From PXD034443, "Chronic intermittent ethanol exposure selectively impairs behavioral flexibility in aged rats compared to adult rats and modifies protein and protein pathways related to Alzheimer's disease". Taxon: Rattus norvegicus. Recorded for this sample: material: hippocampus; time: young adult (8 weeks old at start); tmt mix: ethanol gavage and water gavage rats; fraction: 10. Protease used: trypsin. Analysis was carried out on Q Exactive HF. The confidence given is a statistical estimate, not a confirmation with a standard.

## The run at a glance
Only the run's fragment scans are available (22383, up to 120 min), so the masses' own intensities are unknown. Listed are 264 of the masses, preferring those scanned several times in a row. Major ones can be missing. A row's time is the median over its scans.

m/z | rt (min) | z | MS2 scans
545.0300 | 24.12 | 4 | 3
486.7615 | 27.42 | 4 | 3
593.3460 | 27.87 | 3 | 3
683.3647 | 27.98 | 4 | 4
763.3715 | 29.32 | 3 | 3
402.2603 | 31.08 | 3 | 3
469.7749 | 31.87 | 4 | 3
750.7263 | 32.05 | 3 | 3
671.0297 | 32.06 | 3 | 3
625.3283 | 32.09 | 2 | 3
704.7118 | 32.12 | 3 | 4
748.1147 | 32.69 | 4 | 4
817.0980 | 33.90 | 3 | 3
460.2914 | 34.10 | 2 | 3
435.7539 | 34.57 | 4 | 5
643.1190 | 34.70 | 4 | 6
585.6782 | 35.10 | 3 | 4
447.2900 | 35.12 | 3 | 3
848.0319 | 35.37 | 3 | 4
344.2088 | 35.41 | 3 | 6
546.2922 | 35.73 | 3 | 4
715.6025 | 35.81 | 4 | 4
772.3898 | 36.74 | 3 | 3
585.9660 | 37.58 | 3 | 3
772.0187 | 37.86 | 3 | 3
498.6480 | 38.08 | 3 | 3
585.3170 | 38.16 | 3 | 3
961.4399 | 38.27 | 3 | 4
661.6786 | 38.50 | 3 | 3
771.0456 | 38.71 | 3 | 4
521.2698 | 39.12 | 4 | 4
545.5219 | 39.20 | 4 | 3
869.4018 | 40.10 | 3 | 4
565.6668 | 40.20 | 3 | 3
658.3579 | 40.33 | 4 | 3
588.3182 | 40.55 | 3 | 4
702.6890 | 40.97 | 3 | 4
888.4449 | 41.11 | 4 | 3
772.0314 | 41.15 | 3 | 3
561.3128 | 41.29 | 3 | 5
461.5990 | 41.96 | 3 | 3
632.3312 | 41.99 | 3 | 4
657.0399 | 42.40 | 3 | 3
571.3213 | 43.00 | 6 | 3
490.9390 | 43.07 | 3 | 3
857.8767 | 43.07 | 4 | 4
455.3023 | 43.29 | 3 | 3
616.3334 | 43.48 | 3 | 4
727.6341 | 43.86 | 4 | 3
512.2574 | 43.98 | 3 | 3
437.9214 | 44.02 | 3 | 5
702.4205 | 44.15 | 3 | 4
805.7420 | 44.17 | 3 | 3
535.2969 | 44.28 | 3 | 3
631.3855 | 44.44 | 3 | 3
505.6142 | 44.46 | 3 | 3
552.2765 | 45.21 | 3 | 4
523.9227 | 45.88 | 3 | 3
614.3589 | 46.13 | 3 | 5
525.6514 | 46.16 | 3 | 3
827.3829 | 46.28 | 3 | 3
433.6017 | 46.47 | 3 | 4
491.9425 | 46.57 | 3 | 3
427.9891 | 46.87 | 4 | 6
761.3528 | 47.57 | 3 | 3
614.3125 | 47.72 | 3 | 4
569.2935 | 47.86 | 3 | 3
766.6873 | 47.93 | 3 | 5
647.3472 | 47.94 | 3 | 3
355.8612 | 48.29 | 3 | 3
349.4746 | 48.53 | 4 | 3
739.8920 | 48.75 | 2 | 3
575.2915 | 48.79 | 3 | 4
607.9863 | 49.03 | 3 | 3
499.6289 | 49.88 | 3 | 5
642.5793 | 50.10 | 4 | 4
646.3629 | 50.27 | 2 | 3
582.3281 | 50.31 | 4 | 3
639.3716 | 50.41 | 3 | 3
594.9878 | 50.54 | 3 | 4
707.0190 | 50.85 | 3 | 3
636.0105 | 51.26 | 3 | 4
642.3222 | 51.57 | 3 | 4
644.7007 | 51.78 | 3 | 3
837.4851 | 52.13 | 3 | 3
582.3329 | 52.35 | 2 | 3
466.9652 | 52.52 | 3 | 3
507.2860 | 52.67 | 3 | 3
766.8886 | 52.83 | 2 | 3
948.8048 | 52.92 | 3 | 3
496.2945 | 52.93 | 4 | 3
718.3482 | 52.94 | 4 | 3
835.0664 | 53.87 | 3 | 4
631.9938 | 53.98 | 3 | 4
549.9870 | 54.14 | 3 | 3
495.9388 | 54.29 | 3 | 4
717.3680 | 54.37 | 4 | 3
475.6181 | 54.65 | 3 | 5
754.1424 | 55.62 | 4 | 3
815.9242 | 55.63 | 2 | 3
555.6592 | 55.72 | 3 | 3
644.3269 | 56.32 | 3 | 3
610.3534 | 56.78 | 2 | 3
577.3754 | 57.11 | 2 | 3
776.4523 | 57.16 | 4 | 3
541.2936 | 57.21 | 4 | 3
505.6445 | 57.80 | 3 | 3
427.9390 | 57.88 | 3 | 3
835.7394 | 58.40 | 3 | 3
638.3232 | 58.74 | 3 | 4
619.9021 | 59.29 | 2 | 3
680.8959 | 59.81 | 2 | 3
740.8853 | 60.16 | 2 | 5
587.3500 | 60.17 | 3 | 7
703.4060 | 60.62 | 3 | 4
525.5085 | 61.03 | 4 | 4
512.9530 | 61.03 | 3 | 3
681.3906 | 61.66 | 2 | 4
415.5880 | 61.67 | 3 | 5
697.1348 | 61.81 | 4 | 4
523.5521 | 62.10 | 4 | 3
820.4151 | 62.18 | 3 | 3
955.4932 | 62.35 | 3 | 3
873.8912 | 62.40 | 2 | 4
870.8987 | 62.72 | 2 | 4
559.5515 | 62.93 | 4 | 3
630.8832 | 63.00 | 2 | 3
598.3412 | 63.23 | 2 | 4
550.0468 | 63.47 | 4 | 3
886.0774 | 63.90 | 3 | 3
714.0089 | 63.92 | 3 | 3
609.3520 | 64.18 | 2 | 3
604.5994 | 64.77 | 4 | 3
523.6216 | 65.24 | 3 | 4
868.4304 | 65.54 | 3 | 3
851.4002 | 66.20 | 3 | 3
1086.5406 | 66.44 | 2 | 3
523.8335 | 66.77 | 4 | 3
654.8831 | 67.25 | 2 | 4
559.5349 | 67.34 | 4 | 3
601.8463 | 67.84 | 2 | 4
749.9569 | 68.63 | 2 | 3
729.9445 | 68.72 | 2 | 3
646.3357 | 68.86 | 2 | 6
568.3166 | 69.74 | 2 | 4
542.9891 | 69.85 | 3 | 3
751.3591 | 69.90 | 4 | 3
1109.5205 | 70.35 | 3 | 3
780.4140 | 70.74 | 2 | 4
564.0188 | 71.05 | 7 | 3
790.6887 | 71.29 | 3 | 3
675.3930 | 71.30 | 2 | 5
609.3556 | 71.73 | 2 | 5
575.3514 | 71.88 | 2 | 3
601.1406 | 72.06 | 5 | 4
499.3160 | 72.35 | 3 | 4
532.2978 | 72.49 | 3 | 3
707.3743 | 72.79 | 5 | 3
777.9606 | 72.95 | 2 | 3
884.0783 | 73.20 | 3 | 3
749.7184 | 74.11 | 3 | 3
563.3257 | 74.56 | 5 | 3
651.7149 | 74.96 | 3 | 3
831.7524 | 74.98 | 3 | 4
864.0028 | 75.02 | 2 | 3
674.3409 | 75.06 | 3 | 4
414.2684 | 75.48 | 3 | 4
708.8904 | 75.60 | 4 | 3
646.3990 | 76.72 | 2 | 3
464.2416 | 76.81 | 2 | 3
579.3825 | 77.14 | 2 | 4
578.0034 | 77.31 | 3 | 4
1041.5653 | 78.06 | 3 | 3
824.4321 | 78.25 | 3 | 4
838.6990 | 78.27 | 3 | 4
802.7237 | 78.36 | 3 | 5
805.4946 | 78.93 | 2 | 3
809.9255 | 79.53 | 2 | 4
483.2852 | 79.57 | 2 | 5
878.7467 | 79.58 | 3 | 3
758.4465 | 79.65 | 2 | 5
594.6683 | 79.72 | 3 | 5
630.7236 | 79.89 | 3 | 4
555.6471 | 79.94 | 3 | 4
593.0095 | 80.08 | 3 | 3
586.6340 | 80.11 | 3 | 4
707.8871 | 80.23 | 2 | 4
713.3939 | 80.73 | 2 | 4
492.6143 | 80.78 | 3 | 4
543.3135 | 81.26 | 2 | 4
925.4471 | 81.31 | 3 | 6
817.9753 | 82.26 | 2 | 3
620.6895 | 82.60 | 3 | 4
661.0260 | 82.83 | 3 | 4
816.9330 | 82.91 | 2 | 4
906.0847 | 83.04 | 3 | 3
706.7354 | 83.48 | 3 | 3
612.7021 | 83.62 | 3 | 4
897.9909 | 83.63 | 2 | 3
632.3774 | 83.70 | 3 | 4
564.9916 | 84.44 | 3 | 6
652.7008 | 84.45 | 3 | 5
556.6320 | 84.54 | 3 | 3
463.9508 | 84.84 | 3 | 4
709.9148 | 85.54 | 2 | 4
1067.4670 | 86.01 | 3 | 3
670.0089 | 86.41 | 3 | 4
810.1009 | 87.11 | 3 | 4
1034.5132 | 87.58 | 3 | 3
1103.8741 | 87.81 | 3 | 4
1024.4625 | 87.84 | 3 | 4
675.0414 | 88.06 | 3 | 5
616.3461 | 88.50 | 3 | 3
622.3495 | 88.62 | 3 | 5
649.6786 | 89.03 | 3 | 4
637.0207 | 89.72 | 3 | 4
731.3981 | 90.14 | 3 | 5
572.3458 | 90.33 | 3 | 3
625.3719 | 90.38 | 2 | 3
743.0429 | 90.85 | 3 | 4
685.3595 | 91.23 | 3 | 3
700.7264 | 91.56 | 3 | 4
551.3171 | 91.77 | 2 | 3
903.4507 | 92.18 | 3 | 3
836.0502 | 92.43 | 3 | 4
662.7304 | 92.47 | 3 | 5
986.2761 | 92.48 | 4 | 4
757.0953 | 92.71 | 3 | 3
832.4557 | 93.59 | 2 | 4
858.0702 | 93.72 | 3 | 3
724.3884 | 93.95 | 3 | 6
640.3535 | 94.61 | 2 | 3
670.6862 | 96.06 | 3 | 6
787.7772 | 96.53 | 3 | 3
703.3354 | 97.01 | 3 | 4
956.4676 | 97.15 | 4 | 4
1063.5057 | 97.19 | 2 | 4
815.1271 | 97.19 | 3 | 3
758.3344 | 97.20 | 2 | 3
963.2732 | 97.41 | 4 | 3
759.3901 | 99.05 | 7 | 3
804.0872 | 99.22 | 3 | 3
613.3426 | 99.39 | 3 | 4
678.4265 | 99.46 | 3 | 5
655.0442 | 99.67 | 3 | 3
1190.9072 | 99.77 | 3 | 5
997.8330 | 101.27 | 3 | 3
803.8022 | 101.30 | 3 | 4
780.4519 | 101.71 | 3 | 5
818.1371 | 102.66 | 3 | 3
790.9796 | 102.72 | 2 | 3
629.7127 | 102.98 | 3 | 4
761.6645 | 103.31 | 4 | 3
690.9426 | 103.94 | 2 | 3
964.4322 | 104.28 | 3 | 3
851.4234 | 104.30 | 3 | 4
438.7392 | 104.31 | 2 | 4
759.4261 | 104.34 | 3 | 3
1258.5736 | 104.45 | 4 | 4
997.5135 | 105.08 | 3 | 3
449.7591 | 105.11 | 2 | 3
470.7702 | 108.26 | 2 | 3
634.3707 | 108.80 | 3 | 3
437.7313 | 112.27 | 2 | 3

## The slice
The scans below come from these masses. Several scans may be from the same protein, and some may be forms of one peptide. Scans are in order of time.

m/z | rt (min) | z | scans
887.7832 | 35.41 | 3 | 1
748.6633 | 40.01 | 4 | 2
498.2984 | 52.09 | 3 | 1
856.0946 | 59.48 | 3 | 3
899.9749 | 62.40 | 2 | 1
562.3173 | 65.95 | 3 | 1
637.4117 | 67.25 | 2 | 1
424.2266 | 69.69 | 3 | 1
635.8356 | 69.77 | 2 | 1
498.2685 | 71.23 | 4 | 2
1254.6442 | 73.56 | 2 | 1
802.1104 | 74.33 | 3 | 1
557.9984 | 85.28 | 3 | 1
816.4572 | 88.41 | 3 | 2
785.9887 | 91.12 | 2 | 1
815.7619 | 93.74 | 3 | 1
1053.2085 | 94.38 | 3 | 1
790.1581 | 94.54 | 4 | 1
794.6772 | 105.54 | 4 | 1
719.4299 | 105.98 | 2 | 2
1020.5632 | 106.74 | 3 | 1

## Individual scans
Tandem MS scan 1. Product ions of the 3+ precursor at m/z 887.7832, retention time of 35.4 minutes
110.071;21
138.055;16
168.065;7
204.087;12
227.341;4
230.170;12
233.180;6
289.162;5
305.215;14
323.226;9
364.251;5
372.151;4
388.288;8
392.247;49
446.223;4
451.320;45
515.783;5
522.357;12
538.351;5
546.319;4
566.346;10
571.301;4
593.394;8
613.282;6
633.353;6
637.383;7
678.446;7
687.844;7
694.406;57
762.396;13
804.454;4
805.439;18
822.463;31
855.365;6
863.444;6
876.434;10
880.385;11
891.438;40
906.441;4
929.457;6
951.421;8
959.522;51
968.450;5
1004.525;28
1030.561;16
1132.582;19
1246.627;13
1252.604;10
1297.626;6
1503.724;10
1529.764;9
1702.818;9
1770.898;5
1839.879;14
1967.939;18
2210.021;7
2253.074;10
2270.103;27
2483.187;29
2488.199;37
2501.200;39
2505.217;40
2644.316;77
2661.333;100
Proposed peptides:
1) [TMTpro]-SPGSEEIQNQEQAHQGADK[TMTpro]	0.99
Protein: Synaptotagmin-like protein 5 (Sytl5, Q812E4)
Annotated peaks:
y1	451.320
y2	566.346
y3	637.383
y4	694.406
y5	822.463
y6	959.522
y7	1030.561
y7^2+	515.783
y11	1529.764
y13	1770.898
y18	2270.103
b1	392.247
b3	546.319
b4	633.353
b5	762.396
b6	891.438
b7	1004.525
b8	1132.582
b9	1246.627
b11	1503.724
b13	1702.818
b14	1839.879
b15	1967.939
y5-18	804.454
y5-17	805.439
y8-17^2+	571.301
y18-17	2253.074
a1	364.251
a6	863.444
parent	2661.333
internal-NQE	372.151
internal-PGSEEI	613.282
Imm-H	110.071
cleaved tag	305.215

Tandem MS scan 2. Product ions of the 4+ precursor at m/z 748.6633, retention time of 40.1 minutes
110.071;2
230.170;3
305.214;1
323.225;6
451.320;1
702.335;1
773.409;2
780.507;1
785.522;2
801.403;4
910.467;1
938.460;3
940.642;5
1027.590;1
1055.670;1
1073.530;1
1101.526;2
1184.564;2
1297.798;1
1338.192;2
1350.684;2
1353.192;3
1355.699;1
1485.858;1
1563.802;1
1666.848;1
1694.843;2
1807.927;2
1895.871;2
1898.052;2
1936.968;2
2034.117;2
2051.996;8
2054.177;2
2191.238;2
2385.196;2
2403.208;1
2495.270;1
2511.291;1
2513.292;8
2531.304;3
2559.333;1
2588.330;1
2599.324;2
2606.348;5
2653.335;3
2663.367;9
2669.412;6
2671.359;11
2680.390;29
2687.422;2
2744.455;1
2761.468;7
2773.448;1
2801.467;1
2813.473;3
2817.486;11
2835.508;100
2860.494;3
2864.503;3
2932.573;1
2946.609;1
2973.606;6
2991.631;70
Proposed peptides:
1) [TMTpro]-RGQTC[Carbamidomethyl]VVHYTGMLEDGK[TMTpro]K[TMTpro]	0.90
Protein: Peptidyl-prolyl cis-trans isomerase FKBP1A (Fkbp1a, Q62658)
Annotated peaks:
y1	451.320
y3	940.642
y4	1055.670
y6	1297.798
y8	1485.858
y17	2531.304
b11	1563.802
b12	1694.843
b13	1807.927
b14	1936.968
b15	2051.996
y17-18	2513.292
a12	1666.848
parent	2991.631
Imm-H	110.071
cleaved tag	305.214

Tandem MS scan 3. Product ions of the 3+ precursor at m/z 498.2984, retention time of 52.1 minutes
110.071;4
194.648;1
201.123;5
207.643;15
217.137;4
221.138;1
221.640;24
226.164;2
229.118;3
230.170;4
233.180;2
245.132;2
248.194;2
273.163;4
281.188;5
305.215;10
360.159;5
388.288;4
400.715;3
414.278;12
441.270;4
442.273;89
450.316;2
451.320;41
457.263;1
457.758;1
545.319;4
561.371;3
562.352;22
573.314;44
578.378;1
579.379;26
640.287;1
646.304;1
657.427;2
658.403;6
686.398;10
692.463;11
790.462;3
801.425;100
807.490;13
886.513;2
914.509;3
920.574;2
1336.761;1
Proposed peptides:
1) [TMTpro]-HMLDLQK[TMTpro]	0.99
Protein: Endophilin-B2 (Sh3glb2, Q5PPJ9)
Annotated peaks:
y1	451.320
y1^2+	226.164
y2	579.379
y3	692.463
y4	807.490
y5	920.574
b1	442.273
b1^2+	221.640
b2	573.314
b3	686.398
b4	801.425
b5	914.509
b5^2+	457.758
y2-18	561.371
y2-17	562.352
y4-17	790.462
a1	414.278
a2	545.319
a3	658.403
a5	886.513
internal-LD-28	201.123
internal-ML-28	217.137
internal-LD	229.118
internal-ML	245.132
internal-MLD	360.159
Imm-H	110.071
cleaved tag	305.215

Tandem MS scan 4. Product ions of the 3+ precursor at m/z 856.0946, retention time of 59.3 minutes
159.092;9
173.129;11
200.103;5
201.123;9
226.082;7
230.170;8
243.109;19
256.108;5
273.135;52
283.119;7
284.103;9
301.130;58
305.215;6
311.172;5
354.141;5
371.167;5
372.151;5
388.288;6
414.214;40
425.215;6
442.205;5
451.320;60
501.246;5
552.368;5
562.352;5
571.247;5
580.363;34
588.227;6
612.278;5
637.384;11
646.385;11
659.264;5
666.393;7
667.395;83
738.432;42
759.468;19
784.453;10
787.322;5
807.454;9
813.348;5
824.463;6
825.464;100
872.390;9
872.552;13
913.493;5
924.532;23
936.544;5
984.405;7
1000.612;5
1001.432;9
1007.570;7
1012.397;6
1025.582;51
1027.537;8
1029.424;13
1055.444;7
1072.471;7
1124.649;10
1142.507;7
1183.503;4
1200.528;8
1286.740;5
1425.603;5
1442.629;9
Proposed peptides:
1) NWISENQEAQNQVTVSASEK[TMTpro]	0.99
Protein: PEX5-related protein (Pex5l, Q925N3)
Annotated peaks:
y1	451.320
y2	580.363
y3	667.395
y4	738.432
y5	825.464
y6	924.532
y7	1025.582
y8	1124.649
b2	301.130
b3	414.214
b4	501.246
b7	872.390
b8	1001.432
b9	1072.471
b10	1200.528
b12	1442.629
y2-18	562.352
y5-18	807.454
y7-18	1007.570
b2-18	283.119
b2-17	284.103
b5-18	612.278
b8-17	984.405
b9-17	1055.444
b10-17	1183.503
b12-17	1425.603
a2	273.135
internal-IS-28	173.129
internal-AQ	200.103
internal-IS	201.123
internal-NQ	243.109
internal-ENQ-18	354.141
internal-QNQ	371.167
internal-ENQ	372.151
internal-AQNQ	442.205
Imm-W	159.092
cleaved tag	305.215

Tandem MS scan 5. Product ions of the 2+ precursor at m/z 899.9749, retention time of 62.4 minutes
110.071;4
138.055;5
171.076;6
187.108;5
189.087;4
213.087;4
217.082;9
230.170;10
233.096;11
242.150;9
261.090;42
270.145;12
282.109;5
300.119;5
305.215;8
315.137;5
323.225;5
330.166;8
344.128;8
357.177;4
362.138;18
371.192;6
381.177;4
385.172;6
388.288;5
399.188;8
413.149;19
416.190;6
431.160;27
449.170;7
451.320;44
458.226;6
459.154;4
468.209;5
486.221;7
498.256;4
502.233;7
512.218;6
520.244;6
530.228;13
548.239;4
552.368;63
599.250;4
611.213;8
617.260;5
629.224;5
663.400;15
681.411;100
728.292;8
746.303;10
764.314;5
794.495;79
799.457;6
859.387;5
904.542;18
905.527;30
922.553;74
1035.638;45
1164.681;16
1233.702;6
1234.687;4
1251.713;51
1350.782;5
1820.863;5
Proposed peptides:
1) METSVSEIQIETK[TMTpro]	0.99
Protein: A-kinase anchor protein 5 (Akap5, P24587)
Annotated peaks:
y1	451.320
y2	552.368
y3	681.411
y4	794.495
y5	922.553
y6	1035.638
y7	1164.681
y8	1251.713
y9	1350.782
b2	261.090
b3	362.138
b4	449.170
b5	548.239
b7	764.314
y3-18	663.400
y5-18	904.542
y5-17	905.527
y8-18	1233.702
y8-17	1234.687
b3-18	344.128
b4-18	431.160
b5-18	530.228
b6-18	617.260
b7-18	746.303
b8-18	859.387
a2	233.096
a5	520.244
internal-TS-18	171.076
internal-SV	187.108
internal-TS	189.087
internal-SE	217.082
internal-IQ	242.150
internal-SEI	330.166
internal-EIQ	371.192
internal-SEIQ	458.226
cleaved tag	305.215

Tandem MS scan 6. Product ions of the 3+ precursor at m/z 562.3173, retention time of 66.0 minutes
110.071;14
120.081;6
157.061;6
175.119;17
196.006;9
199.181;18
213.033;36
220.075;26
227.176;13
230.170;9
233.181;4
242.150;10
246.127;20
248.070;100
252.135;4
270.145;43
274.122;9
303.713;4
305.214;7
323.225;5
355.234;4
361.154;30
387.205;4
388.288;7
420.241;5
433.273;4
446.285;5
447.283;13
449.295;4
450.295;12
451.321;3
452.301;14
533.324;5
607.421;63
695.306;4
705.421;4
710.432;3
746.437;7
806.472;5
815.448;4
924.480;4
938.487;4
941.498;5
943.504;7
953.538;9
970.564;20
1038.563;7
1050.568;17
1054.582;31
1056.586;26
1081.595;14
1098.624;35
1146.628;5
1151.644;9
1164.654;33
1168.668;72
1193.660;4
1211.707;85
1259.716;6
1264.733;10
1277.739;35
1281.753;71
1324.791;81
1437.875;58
Proposed peptides:
1) SC[Carbamidomethyl]LLLQFTDK[TMTpro]R	0.99
Protein: Ras-related protein Rab-2A (Rab2a, P05712)
Annotated peaks:
y1	175.119
y2	607.421
y5	970.564
y6	1098.624
y7	1211.707
y8	1324.791
y9	1437.875
b2	248.070
b3	361.154
y3-17	705.421
y4-17	806.472
y5-17	953.538
y6-17	1081.595
y9-18^2+	710.432
a2	220.075
internal-LL-28	199.181
internal-LL	227.176
internal-LQ	242.150
internal-C[Carbamidomethyl]L-28	246.127
internal-C[Carbamidomethyl]L	274.122
internal-LLQ	355.234
internal-C[Carbamidomethyl]LL	387.205
Imm-F	120.081
cleaved tag	305.214

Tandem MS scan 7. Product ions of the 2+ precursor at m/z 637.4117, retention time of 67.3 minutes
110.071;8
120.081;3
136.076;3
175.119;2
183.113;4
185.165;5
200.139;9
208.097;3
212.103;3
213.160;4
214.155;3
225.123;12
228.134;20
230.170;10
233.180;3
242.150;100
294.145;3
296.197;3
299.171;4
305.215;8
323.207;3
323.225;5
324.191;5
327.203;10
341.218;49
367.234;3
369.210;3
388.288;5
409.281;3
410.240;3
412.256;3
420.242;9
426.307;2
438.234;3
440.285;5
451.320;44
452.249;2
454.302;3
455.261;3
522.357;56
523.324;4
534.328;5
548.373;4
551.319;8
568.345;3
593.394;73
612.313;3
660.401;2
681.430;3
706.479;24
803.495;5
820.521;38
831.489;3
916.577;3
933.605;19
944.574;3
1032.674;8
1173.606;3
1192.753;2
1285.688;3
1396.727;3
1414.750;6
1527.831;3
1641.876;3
Proposed peptides:
1) LQVINLAAK[TMTpro]	0.99
Protein: AP-3 complex subunit beta (Ap3b2, A0ABK0LE23)
Annotated peaks:
y1	451.320
y2	522.357
y3	593.394
y4	706.479
y5	820.521
y6	933.605
y7	1032.674
b2	242.150
b3	341.218
b4	454.302
b5	568.345
b6	681.430
y5-17	803.495
y6-17	916.577
b2-17	225.123
b3-18	323.207
b3-17	324.191
b5-17	551.319
a2	214.155
a4	426.307
internal-VI-28	185.165
internal-QV-28	200.139
internal-VI	213.160
internal-QV	228.134
internal-NLA	299.171
internal-VIN	327.203
internal-INLA	412.256
internal-VINL	440.285
internal-QVIN	455.261
cleaved tag	305.215

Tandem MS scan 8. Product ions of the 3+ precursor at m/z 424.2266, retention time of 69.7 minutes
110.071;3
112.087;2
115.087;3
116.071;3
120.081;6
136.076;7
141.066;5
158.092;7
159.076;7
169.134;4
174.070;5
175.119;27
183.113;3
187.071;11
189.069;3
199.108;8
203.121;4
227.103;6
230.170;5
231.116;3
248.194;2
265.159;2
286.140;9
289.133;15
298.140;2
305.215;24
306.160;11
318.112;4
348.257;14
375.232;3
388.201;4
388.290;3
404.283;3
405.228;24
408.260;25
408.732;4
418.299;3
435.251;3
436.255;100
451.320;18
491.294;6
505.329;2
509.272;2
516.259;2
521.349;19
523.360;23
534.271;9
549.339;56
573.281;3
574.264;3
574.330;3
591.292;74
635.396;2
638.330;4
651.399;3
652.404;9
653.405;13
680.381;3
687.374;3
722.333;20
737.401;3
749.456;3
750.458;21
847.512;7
Proposed peptides:
1) [TMTpro]-MLMGEVMR	0.99
Protein: V-type proton ATPase subunit D (Atp6v1d, A0A8I6A161)
Annotated peaks:
y1	175.119
y2	306.160
y3	405.228
y4	534.271
y5	591.292
y6	722.333
b1	436.255
b2	549.339
b3	680.381
b4	737.401
y1-17	158.092
y2-17	289.133
y3-17	388.201
y4-18	516.259
y5-18	573.281
y5-17	574.264
a1	408.260
a2	521.349
internal-GE-28	159.076
internal-GE	187.071
internal-MG	189.069
internal-VM-28	203.121
internal-VM	231.116
internal-GEV	286.140
internal-MGE	318.112
Imm-R-17	112.087
cleaved tag	305.215

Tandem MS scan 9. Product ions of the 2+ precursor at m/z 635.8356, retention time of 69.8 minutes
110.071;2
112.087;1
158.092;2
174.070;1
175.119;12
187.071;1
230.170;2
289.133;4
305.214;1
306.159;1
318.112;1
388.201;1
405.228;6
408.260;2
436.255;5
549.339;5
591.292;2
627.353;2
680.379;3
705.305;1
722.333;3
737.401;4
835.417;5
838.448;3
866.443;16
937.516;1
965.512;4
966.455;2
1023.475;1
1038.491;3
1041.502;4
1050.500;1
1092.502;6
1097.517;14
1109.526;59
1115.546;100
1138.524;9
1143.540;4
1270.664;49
The same neutral mass as scan 8, at another charge and at about the same time. The peaks in common include that scan's b2, b3, b4, y1, y2, y3, y5 and y6.
Proposed peptides:
1) [TMTpro]-MLMGEVMR	0.99
Protein: V-type proton ATPase subunit D (Atp6v1d, A0A8I6A161)
Annotated peaks:
y1	175.119
y2	306.159
y3	405.228
y5	591.292
y6	722.333
y7	835.417
b1	436.255
b2	549.339
b3	680.379
b4	737.401
b5	866.443
b6	965.512
y1-17	158.092
y2-17	289.133
y3-17	388.201
y6-17	705.305
a1	408.260
a5	838.448
a6	937.516
parent	1270.664
internal-MGE	318.112
Imm-R-17	112.087
cleaved tag	305.214

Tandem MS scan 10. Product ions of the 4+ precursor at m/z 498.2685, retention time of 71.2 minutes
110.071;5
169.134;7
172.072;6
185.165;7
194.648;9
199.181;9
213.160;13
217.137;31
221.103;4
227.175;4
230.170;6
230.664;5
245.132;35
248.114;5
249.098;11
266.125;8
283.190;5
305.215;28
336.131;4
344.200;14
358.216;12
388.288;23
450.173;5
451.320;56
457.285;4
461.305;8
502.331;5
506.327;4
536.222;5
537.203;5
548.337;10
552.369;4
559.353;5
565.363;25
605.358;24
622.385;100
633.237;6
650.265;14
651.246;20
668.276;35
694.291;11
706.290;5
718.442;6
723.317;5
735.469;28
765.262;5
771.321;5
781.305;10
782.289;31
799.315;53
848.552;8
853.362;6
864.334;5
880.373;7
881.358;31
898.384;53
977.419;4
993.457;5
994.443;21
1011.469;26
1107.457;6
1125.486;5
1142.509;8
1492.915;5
Proposed peptides:
1) QHSNSNMVIMLIGNK[TMTpro]	0.99
Protein: Ras-related protein Rab-2A (Rab2a, P05712)
Annotated peaks:
y1	451.320
y2	565.363
y3	622.385
y4	735.469
y5	848.552
b2	266.125
b6	668.276
b7	799.315
b8	898.384
b9	1011.469
b10	1142.509
y2-17	548.337
y3-17	605.358
y4-17	718.442
b2-18	248.114
b2-17	249.098
b3-17	336.131
b4-17	450.173
b5-18	536.222
b5-17	537.203
b6-18	650.265
b6-17	651.246
b7-18	781.305
b7-17	782.289
b8-18	880.373
b8-17	881.358
b9-18	993.457
b9-17	994.443
b10-17	1125.486
a7	771.321
internal-GN	172.072
internal-VI-28	185.165
internal-LI-28	199.181
internal-VI	213.160
internal-IM-28	217.137
internal-LI	227.175
internal-IM	245.132
internal-MVI	344.200
internal-IML	358.216
internal-VIML	457.285
Imm-H	110.071
cleaved tag	305.215

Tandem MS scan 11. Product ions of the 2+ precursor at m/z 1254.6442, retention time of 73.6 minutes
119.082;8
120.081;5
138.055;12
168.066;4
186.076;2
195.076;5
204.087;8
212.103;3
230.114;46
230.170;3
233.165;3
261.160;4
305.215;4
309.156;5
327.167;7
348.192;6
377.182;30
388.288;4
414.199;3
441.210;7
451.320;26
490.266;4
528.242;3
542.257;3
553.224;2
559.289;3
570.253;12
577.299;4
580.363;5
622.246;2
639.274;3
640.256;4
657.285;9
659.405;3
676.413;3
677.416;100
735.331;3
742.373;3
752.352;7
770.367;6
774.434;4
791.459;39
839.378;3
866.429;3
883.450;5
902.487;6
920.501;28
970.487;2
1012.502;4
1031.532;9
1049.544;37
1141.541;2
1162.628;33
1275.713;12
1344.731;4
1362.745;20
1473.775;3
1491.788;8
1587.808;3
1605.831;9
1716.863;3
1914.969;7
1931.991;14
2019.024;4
Proposed peptides:
1) TQFLSPTQNESLLEENPEK[TMTpro]	0.99
Protein: AP-3 complex subunit beta (Ap3b2, A0ABK0LE23)
Annotated peaks:
y1	451.320
y2	580.363
y3	677.416
y4	791.459
y5	920.501
y6	1049.544
y7	1162.628
y8	1275.713
y9	1362.745
y10	1491.788
y11	1605.831
y14	1931.991
y15	2019.024
b2	230.114
b3	377.182
b4	490.266
b5	577.299
y3-18	659.405
y4-17	774.434
y5-18	902.487
y6-18	1031.532
y9-18	1344.731
y10-18	1473.775
y11-18	1587.808
y12-17	1716.863
y14-17	1914.969
b2-18	212.103
b5-18	559.289
internal-FL-28	233.165
internal-FL	261.160
internal-PTQ-18	309.156
internal-PTQ	327.167
internal-FLS	348.192
internal-SPTQ	414.199
internal-PTQN	441.210
internal-PTQNE	570.253
internal-PTQNES	657.285
Imm-F	120.081
cleaved tag	305.215

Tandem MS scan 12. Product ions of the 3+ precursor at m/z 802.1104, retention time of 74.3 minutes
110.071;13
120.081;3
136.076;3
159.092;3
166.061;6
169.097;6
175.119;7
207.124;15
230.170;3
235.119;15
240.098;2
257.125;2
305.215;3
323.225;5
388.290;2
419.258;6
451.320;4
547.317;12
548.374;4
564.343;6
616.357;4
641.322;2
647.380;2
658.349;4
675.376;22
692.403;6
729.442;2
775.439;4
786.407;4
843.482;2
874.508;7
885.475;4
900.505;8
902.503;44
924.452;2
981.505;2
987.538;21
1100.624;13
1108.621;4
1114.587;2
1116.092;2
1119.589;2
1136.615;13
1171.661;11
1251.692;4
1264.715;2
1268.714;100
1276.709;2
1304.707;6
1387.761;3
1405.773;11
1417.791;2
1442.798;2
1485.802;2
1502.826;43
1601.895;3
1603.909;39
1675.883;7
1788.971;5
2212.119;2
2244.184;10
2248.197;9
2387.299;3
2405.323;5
Proposed peptides:
1) [TMTpro]-NQQQVPHPAISGNIWAALR	0.99
Protein: PEX5-related protein (Pex5l, Q925N3)
Annotated peaks:
y1	175.119
y5	616.357
y6	729.442
y7	843.482
y8	900.505
y9	987.538
y10	1100.624
y11	1171.661
y12	1268.714
y13	1405.773
y14	1502.826
y15	1601.895
b1	419.258
b2	547.317
b3	675.376
b5	902.503
b7	1136.615
b9	1304.707
b10	1417.791
b13	1675.883
b14	1788.971
y12-17	1251.692
y13-18	1387.761
y14-17	1485.802
b3-17	658.349
b4-17	786.407
b5-17	885.475
b7-17	1119.589
a3	647.380
a5	874.508
a7	1108.621
a9	1276.709
internal-PA	169.097
internal-PH-28	207.124
internal-PH	235.119
internal-QQ	257.125
Imm-H	110.071
Imm-W	159.092
cleaved tag	305.215

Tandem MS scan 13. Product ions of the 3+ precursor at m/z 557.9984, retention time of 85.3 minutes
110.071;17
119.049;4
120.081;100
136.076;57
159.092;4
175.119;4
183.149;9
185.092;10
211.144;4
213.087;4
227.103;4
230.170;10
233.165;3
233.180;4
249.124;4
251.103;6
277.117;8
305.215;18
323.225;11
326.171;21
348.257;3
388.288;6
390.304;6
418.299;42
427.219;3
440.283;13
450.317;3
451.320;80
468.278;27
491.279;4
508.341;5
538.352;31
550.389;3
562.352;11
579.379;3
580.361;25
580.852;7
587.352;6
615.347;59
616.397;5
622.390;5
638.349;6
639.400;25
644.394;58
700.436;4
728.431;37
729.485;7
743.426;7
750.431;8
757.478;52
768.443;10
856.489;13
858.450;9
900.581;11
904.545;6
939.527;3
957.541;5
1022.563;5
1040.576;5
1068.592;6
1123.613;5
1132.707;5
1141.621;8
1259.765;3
Proposed peptides:
1) [TMTpro]-LPELFETSK[TMTpro]	0.99
Protein: Immunoglobulin-binding protein 1 (Igbp1, O08836)
Annotated peaks:
y1	451.320
y2	538.352
y3	639.400
y4	768.443
b1	418.299
b3	644.394
b4	757.478
b5	904.545
y4-18	750.431
a1	390.304
a3	616.397
a4	729.485
internal-PE	227.103
internal-FE-28	249.124
internal-FE	277.117
Imm-F	120.081
cleaved tag	305.215

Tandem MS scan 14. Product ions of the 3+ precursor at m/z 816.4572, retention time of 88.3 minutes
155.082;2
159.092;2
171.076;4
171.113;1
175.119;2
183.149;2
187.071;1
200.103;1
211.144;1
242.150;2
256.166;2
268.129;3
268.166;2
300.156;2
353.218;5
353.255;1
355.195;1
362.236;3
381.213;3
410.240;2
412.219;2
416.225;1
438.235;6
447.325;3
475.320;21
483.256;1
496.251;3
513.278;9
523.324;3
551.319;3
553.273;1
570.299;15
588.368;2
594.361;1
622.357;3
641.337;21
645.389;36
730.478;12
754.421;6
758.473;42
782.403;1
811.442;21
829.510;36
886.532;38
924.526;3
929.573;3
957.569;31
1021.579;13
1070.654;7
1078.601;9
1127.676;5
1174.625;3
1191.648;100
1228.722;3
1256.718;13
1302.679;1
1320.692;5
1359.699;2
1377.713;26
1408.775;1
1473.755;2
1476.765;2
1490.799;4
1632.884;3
Proposed peptides:
1) [TMTpro]-GLP[Oxidation]GIAGALGEP[Oxidation]GPLGIAGPP[Oxidation]GAR	0.75
2) another sequence or form	0.25
Protein: Collagen type I alpha 2 chain (Col1a2, A0ABK0LNC6), if the peptide is right
Annotated peaks:
y1	175.119
y4	416.225
y5	513.278
y6	570.299
y7	641.337
y8	754.421
y9	811.442
y10	924.526
y11	1021.579
y12	1078.601
y13	1191.648
y14	1320.692
y15	1377.713
y16	1490.799
b1	362.236
b2	475.320
b3	588.368
b4	645.389
b5	758.473
b6	829.510
b7	886.532
b8	957.569
b9	1070.654
b10	1127.676
b11	1256.718
y4-17^2+	200.103
y5-17	496.251
y6-17	553.273
y13-17	1174.625
y14-18	1302.679
y15-18	1359.699
b13-18	1408.775
a2	447.325
a5	730.478
a8	929.573
a11	1228.722
internal-GP	155.082
internal-P[Oxidation]G	171.076
internal-GI	171.113
internal-PL-28	183.149
internal-GE	187.071
internal-PL	211.144
internal-GIA	242.150
internal-P[Oxidation]GP	268.129
internal-GPL	268.166
internal-LGE	300.156
internal-P[Oxidation]GIA	355.195
internal-P[Oxidation]GPL	381.213
internal-P[Oxidation]GIAG	412.219
internal-P[Oxidation]GPLG	438.235
internal-P[Oxidation]GIAGA	483.256
internal-P[Oxidation]GPLGI	551.319

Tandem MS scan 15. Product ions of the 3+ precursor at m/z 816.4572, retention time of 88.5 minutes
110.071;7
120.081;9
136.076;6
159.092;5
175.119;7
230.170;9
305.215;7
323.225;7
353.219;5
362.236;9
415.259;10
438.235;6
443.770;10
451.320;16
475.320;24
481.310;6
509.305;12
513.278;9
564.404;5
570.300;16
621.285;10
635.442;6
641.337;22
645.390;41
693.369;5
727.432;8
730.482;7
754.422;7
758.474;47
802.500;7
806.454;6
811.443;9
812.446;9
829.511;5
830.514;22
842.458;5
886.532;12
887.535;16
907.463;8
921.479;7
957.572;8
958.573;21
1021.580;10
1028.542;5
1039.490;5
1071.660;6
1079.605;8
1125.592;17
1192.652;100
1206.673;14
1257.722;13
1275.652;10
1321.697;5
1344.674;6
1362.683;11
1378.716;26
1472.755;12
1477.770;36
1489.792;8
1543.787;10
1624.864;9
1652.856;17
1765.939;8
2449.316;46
Proposed peptides:
1) [TMTpro]-GLP[Oxidation]GIAGALGEP[Oxidation]GPLGIAGPP[Oxidation]GAR	0.70
2) another sequence or form	0.30
Protein: Collagen type I alpha 2 chain (Col1a2, A0ABK0LNC6), if the peptide is right
Annotated peaks:
y1	175.119
y5	513.278
y6	570.300
y7	641.337
y8	754.422
y9	811.443
y11	1021.580
b1	362.236
b2	475.320
b4	645.390
b5	758.474
b6	829.511
b7	886.532
b8	957.572
a5	730.482
internal-P[Oxidation]GPLG	438.235
cleaved tag	305.215
y9 13C	812.446

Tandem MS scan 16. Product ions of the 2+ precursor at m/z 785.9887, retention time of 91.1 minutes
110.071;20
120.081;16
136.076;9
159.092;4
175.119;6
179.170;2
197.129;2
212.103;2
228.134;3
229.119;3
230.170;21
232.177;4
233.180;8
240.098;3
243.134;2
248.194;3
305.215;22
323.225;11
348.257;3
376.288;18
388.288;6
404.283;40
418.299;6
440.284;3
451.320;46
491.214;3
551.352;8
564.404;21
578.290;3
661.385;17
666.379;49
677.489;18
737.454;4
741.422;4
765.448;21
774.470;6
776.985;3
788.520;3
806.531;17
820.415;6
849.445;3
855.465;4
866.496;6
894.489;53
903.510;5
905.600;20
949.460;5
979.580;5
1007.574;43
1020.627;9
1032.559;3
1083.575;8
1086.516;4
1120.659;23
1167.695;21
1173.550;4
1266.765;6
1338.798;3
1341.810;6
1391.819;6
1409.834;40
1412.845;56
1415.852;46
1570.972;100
Proposed peptides:
1) [TMTpro]-VFDVELLK[TMTpro]	0.99
Protein: Peptidyl-prolyl cis-trans isomerase FKBP1A (Fkbp1a, Q62658)
Annotated peaks:
y1	451.320
y2	564.404
y3	677.489
y4	806.531
y5	905.600
y6	1020.627
y7	1167.695
b1	404.283
b2	551.352
b3	666.379
b4	765.448
b5	894.489
b6	1007.574
b7	1120.659
y4-18	788.520
a1	376.288
a4	737.454
a5	866.496
a6	979.580
parent-18^2+	776.985
parent	1570.972
internal-VE	229.119
internal-EL	243.134
internal-FDVE	491.214
Imm-F	120.081
cleaved tag	305.215

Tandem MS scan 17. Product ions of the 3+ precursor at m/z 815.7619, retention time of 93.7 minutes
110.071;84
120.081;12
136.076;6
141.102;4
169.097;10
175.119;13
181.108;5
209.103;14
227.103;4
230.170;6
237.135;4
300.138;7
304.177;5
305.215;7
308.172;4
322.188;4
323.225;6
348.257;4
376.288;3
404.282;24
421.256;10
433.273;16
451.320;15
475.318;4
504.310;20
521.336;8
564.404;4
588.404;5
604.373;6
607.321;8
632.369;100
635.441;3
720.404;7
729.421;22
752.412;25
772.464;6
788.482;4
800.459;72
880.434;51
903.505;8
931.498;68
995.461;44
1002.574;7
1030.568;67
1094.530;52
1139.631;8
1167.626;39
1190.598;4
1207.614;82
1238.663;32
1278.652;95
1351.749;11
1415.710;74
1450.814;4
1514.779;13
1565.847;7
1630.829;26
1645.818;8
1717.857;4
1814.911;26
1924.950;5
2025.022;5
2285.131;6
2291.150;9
Proposed peptides:
1) [TMTpro]-QAQPAMVHALVDC[Carbamidomethyl]LGEFVR	0.99
Protein: Bcl-2-related ovarian killer protein (Bok, Q792S6)
Annotated peaks:
y1	175.119
y3	421.256
y5	607.321
y6	720.404
y7	880.434
y8	995.461
y9	1094.530
y10	1207.614
y11	1278.652
y12	1415.710
y13	1514.779
y14	1645.818
b1	433.273
b2	504.310
b3	632.369
b4	729.421
b5	800.459
b6	931.498
b7	1030.568
b8	1167.626
b9	1238.663
b10	1351.749
b11	1450.814
b12	1565.847
b16	2025.022
y10-17	1190.598
y17-17	1924.950
a3	604.373
a5	772.464
a6	903.505
a7	1002.574
a8	1139.631
internal-PA-28	141.102
internal-PA	169.097
internal-HA-28	181.108
internal-HA	209.103
internal-VH	237.135
internal-PAM	300.138
internal-VHA	308.172
internal-HAL	322.188
Imm-H	110.071
Imm-F	120.081
cleaved tag	305.215

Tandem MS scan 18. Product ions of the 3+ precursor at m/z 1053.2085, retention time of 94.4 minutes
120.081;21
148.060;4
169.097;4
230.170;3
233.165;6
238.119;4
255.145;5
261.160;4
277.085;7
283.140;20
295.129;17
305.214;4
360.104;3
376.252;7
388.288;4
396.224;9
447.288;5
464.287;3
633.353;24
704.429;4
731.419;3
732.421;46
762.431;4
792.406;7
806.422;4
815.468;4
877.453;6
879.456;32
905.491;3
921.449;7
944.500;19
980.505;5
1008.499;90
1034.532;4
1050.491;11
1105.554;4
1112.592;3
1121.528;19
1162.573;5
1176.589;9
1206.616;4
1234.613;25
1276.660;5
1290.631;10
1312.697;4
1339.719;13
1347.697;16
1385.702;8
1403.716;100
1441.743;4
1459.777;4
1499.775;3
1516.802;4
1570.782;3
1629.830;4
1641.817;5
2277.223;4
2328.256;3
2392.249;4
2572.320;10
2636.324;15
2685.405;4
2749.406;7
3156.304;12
Proposed peptides:
1) [TMTpro]-AAGEVM[Oxidation]EPANLLAEEK[TMTpro]DEDLLFE	0.99
Protein: V-type proton ATPase subunit D (Atp6v1d, A0A8I6A161)
Annotated peaks:
y1	148.060
y2	295.129
y8	1312.697
y9	1441.743
y10	1570.782
y11	1641.817
b1	376.252
b2	447.288
b4	633.353
b5	732.421
b6	879.456
b7	1008.499
b8	1105.554
b9	1176.589
b10	1290.631
b11	1403.716
b12	1516.802
b7-64	944.500
b9-64	1112.592
b11-64	1339.719
b11-18	1385.702
b12-17	1499.775
a5	704.429
a7	980.505
internal-PA	169.097
internal-LF-28	233.165
internal-LF	261.160
internal-M[Oxidation]E	277.085
internal-PAN	283.140
internal-DED	360.104
internal-PANL	396.224
internal-AEEK[TMTpro]	762.431
internal-K[TMTpro]DED	792.406
internal-EEK[TMTpro]D	806.422
Imm-F	120.081
cleaved tag	305.214

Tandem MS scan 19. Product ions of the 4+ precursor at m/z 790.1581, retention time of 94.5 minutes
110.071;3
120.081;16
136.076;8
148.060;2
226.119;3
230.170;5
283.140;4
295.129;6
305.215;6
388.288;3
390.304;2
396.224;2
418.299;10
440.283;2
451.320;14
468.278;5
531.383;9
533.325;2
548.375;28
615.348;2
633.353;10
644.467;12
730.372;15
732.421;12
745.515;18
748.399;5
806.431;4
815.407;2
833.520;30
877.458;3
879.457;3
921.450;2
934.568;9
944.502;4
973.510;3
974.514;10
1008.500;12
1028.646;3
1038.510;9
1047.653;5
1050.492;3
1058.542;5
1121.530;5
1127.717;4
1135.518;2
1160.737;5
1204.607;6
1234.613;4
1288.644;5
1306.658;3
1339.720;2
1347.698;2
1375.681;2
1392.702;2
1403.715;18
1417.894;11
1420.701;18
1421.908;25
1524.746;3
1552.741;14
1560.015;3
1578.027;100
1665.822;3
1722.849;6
Same neutral mass as scan 18, in a different charge state and at about the same time. The peaks in common include that scan's b4, b5, b6, b7, b11, y1 and y2.
Proposed peptides:
1) [TMTpro]-AAGEVM[Oxidation]EPANLLAEEK[TMTpro]DEDLLFE	0.90
Protein: V-type proton ATPase subunit D (Atp6v1d, A0A8I6A161)
Annotated peaks:
y1	148.060
y2	295.129
b4	633.353
b5	732.421
b6	879.457
b7	1008.500
b11	1403.715
y18-18^2+	1204.607
b4-18	615.348
b7-64	944.502
b11-64	1339.720
Imm-F	120.081
cleaved tag	305.215

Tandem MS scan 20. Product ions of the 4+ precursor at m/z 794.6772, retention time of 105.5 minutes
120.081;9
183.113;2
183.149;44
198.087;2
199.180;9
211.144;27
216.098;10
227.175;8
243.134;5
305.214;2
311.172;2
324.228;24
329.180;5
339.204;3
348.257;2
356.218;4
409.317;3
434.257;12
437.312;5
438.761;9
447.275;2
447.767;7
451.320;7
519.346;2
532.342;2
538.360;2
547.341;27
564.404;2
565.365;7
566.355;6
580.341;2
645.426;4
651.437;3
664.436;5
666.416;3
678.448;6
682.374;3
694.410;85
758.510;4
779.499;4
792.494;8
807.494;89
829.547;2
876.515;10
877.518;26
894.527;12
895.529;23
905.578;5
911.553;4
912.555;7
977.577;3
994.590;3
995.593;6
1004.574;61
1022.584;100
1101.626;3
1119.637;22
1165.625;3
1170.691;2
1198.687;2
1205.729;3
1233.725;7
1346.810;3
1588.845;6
Proposed peptides:
1) [TMTpro]-LFVQLAGDDMEVSATELM[Oxidation]NILNK[TMTpro]	0.60
2) [TMTpro]-LFVQLAGDDM[Oxidation]EVSATELMNILNK[TMTpro]	0.25
Protein: Calpain small subunit 1 (Capns1, Q64537)
Annotated peaks under the best match:
y1	451.320
y3	678.448
b2	565.365
b3	664.436
b4	792.494
b5	905.578
Imm-F	120.081
cleaved tag	305.214

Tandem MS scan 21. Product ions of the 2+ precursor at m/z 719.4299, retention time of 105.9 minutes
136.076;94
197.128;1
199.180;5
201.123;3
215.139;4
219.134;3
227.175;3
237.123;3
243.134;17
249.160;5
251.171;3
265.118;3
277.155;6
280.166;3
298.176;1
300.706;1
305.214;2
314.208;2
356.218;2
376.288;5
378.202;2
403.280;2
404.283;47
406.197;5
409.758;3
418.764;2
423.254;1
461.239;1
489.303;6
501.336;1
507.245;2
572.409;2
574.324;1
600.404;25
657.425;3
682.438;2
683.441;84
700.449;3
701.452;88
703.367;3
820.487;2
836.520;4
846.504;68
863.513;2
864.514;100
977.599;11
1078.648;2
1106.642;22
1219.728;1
Proposed peptides:
1) [TMTpro]-VPVTYLELLS	0.99
Protein: Endophilin-B2 (Sh3glb2, Q5PPJ9)
Annotated peaks:
y2	219.134
b1	404.283
b2	501.336
b3	600.404
b4	701.452
b5	864.514
b6	977.599
b7	1106.642
b8	1219.728
y2-18	201.123
y3-18	314.208
b4-18	683.441
b5-18	846.504
a1	376.288
a3	572.409
a5	836.520
a7	1078.648
internal-PV	197.128
internal-LL-28	199.180
internal-LE-28	215.139
internal-LL	227.175
internal-TY-28	237.123
internal-LE	243.134
internal-YL-28	249.160
internal-TY	265.118
internal-YL	277.155
internal-PVT-18	280.166
internal-PVT	298.176
internal-LEL	356.218
internal-TYL	378.202
internal-YLE	406.197
internal-PVTY	461.239
internal-TYLE	507.245
internal-PVTYL	574.324
internal-PVTYLE	703.367
Imm-Y	136.076
cleaved tag	305.214

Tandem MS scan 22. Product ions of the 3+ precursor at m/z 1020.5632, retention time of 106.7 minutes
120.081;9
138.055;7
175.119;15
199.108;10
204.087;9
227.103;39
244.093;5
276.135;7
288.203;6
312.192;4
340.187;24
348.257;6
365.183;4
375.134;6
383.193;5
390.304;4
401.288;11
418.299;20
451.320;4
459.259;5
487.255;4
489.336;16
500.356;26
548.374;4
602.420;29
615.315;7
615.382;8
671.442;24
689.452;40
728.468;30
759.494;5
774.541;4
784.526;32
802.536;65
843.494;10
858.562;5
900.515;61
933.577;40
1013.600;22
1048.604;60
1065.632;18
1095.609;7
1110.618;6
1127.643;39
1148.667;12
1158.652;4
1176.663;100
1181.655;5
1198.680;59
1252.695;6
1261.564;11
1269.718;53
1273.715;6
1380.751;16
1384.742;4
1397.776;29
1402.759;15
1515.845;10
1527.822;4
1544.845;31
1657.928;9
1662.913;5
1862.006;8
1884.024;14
Proposed peptides:
1) [TMTpro]-IALSLMDQPELFQAANLGDLDVLLR	0.99
Protein: PEX5-related protein (Pex5l, Q925N3)
Annotated peaks:
y1	175.119
y2	288.203
y3	401.288
y4	500.356
y5	615.382
y6	728.468
y7	843.494
y8	900.515
y9	1013.600
y10	1127.643
y11	1198.680
y12	1269.718
y13	1397.776
y14	1544.845
y15	1657.928
y17	1884.024
b1	418.299
b2	489.336
b3	602.420
b4	689.452
b5	802.536
b6	933.577
b7	1048.604
b8	1176.663
b9	1273.715
b10	1402.759
b11	1515.845
b12	1662.913
b14	1862.006
y10-17	1110.618
y11-17	1181.655
y12-17	1252.695
y13-17	1380.751
y14-17	1527.822
b4-18	671.442
b5-18	784.526
b8-18	1158.652
b10-18	1384.742
a1	390.304
a5	774.541
a8	1148.667
internal-PE-28	199.108
internal-PE	227.103
internal-DQ	244.093
internal-FQ	276.135
internal-PEL	340.187
internal-MDQ	375.134
internal-PELF	487.255
internal-PELFQ	615.315
Imm-F	120.081

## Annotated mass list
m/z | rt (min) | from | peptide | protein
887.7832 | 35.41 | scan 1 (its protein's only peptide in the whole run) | [TMTpro]-SPGSEEIQNQEQAHQGADK[TMTpro] | Sytl5 (rests on one peptide)
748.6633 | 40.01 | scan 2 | [TMTpro]-RGQTC[Carbamidomethyl]VVHYTGMLEDGK[TMTpro]K[TMTpro] | Fkbp1a
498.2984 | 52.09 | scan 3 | [TMTpro]-HMLDLQK[TMTpro] | Sh3glb2
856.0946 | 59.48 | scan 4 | NWISENQEAQNQVTVSASEK[TMTpro] | Pex5l
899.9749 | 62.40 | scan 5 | METSVSEIQIETK[TMTpro] | Akap5
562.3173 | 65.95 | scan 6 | SC[Carbamidomethyl]LLLQFTDK[TMTpro]R | Rab2a
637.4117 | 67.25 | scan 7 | LQVINLAAK[TMTpro] | Ap3b2
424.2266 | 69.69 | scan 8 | [TMTpro]-MLMGEVMR | Atp6v1d
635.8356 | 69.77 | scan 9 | [TMTpro]-MLMGEVMR | Atp6v1d
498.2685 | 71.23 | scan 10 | QHSNSNMVIMLIGNK[TMTpro] | Rab2a
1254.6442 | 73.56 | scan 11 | TQFLSPTQNESLLEENPEK[TMTpro] | Ap3b2
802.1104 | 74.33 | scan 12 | [TMTpro]-NQQQVPHPAISGNIWAALR | Pex5l
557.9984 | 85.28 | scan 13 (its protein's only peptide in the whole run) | [TMTpro]-LPELFETSK[TMTpro] | Igbp1 (rests on one peptide)
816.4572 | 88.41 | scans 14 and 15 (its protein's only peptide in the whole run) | [TMTpro]-GLP[Oxidation]GIAGALGEP[Oxidation]GPLGIAGPP[Oxidation]GAR (uncertain) | Col1a2, if the peptide is right (rests on one peptide)
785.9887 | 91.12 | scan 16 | [TMTpro]-VFDVELLK[TMTpro] | Fkbp1a
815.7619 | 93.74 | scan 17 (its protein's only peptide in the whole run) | [TMTpro]-QAQPAMVHALVDC[Carbamidomethyl]LGEFVR | Bok (rests on one peptide)
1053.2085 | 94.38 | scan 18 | [TMTpro]-AAGEVM[Oxidation]EPANLLAEEK[TMTpro]DEDLLFE | Atp6v1d
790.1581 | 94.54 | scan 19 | [TMTpro]-AAGEVM[Oxidation]EPANLLAEEK[TMTpro]DEDLLFE | Atp6v1d
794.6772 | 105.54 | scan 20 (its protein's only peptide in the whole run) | [TMTpro]-LFVQLAGDDMEVSATELM[Oxidation]NILNK[TMTpro] (site uncertain) | Capns1 (rests on one peptide)
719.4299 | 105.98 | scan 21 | [TMTpro]-VPVTYLELLS | Sh3glb2
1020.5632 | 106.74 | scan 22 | [TMTpro]-IALSLMDQPELFQAANLGDLDVLLR | Pex5l

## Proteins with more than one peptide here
- Scans 2 and 16: 2 peptides of Peptidyl-prolyl cis-trans isomerase FKBP1A (Fkbp1a, Q62658). These scans cover residues 19-36 and 99-106 of its 108 residues.
- Scans 3 and 21: 2 peptides of Endophilin-B2 (Sh3glb2, Q5PPJ9). These scans cover residues 274-280 and 395-404 of its 404 residues.
- Scans 4, 12 and 22: 3 peptides of PEX5-related protein (Pex5l, Q925N3). These scans cover residues 270-289 and 553-596 of its 602 residues.
- Scans 6 and 10: 2 peptides of Ras-related protein Rab-2A (Rab2a, P05712). These scans cover residues 20-30 and 106-120 of its 212 residues.
- Scans 7 and 11: 2 peptides of AP-3 complex subunit beta (Ap3b2, A0ABK0LE23). These scans cover residues 292-310 and 582-590 of its 1125 residues.
- Scans 8, 9, 18 and 19: 2 peptides of V-type proton ATPase subunit D (Atp6v1d, A0A8I6A161). These scans cover residues 56-63 and 225-247 of its 247 residues.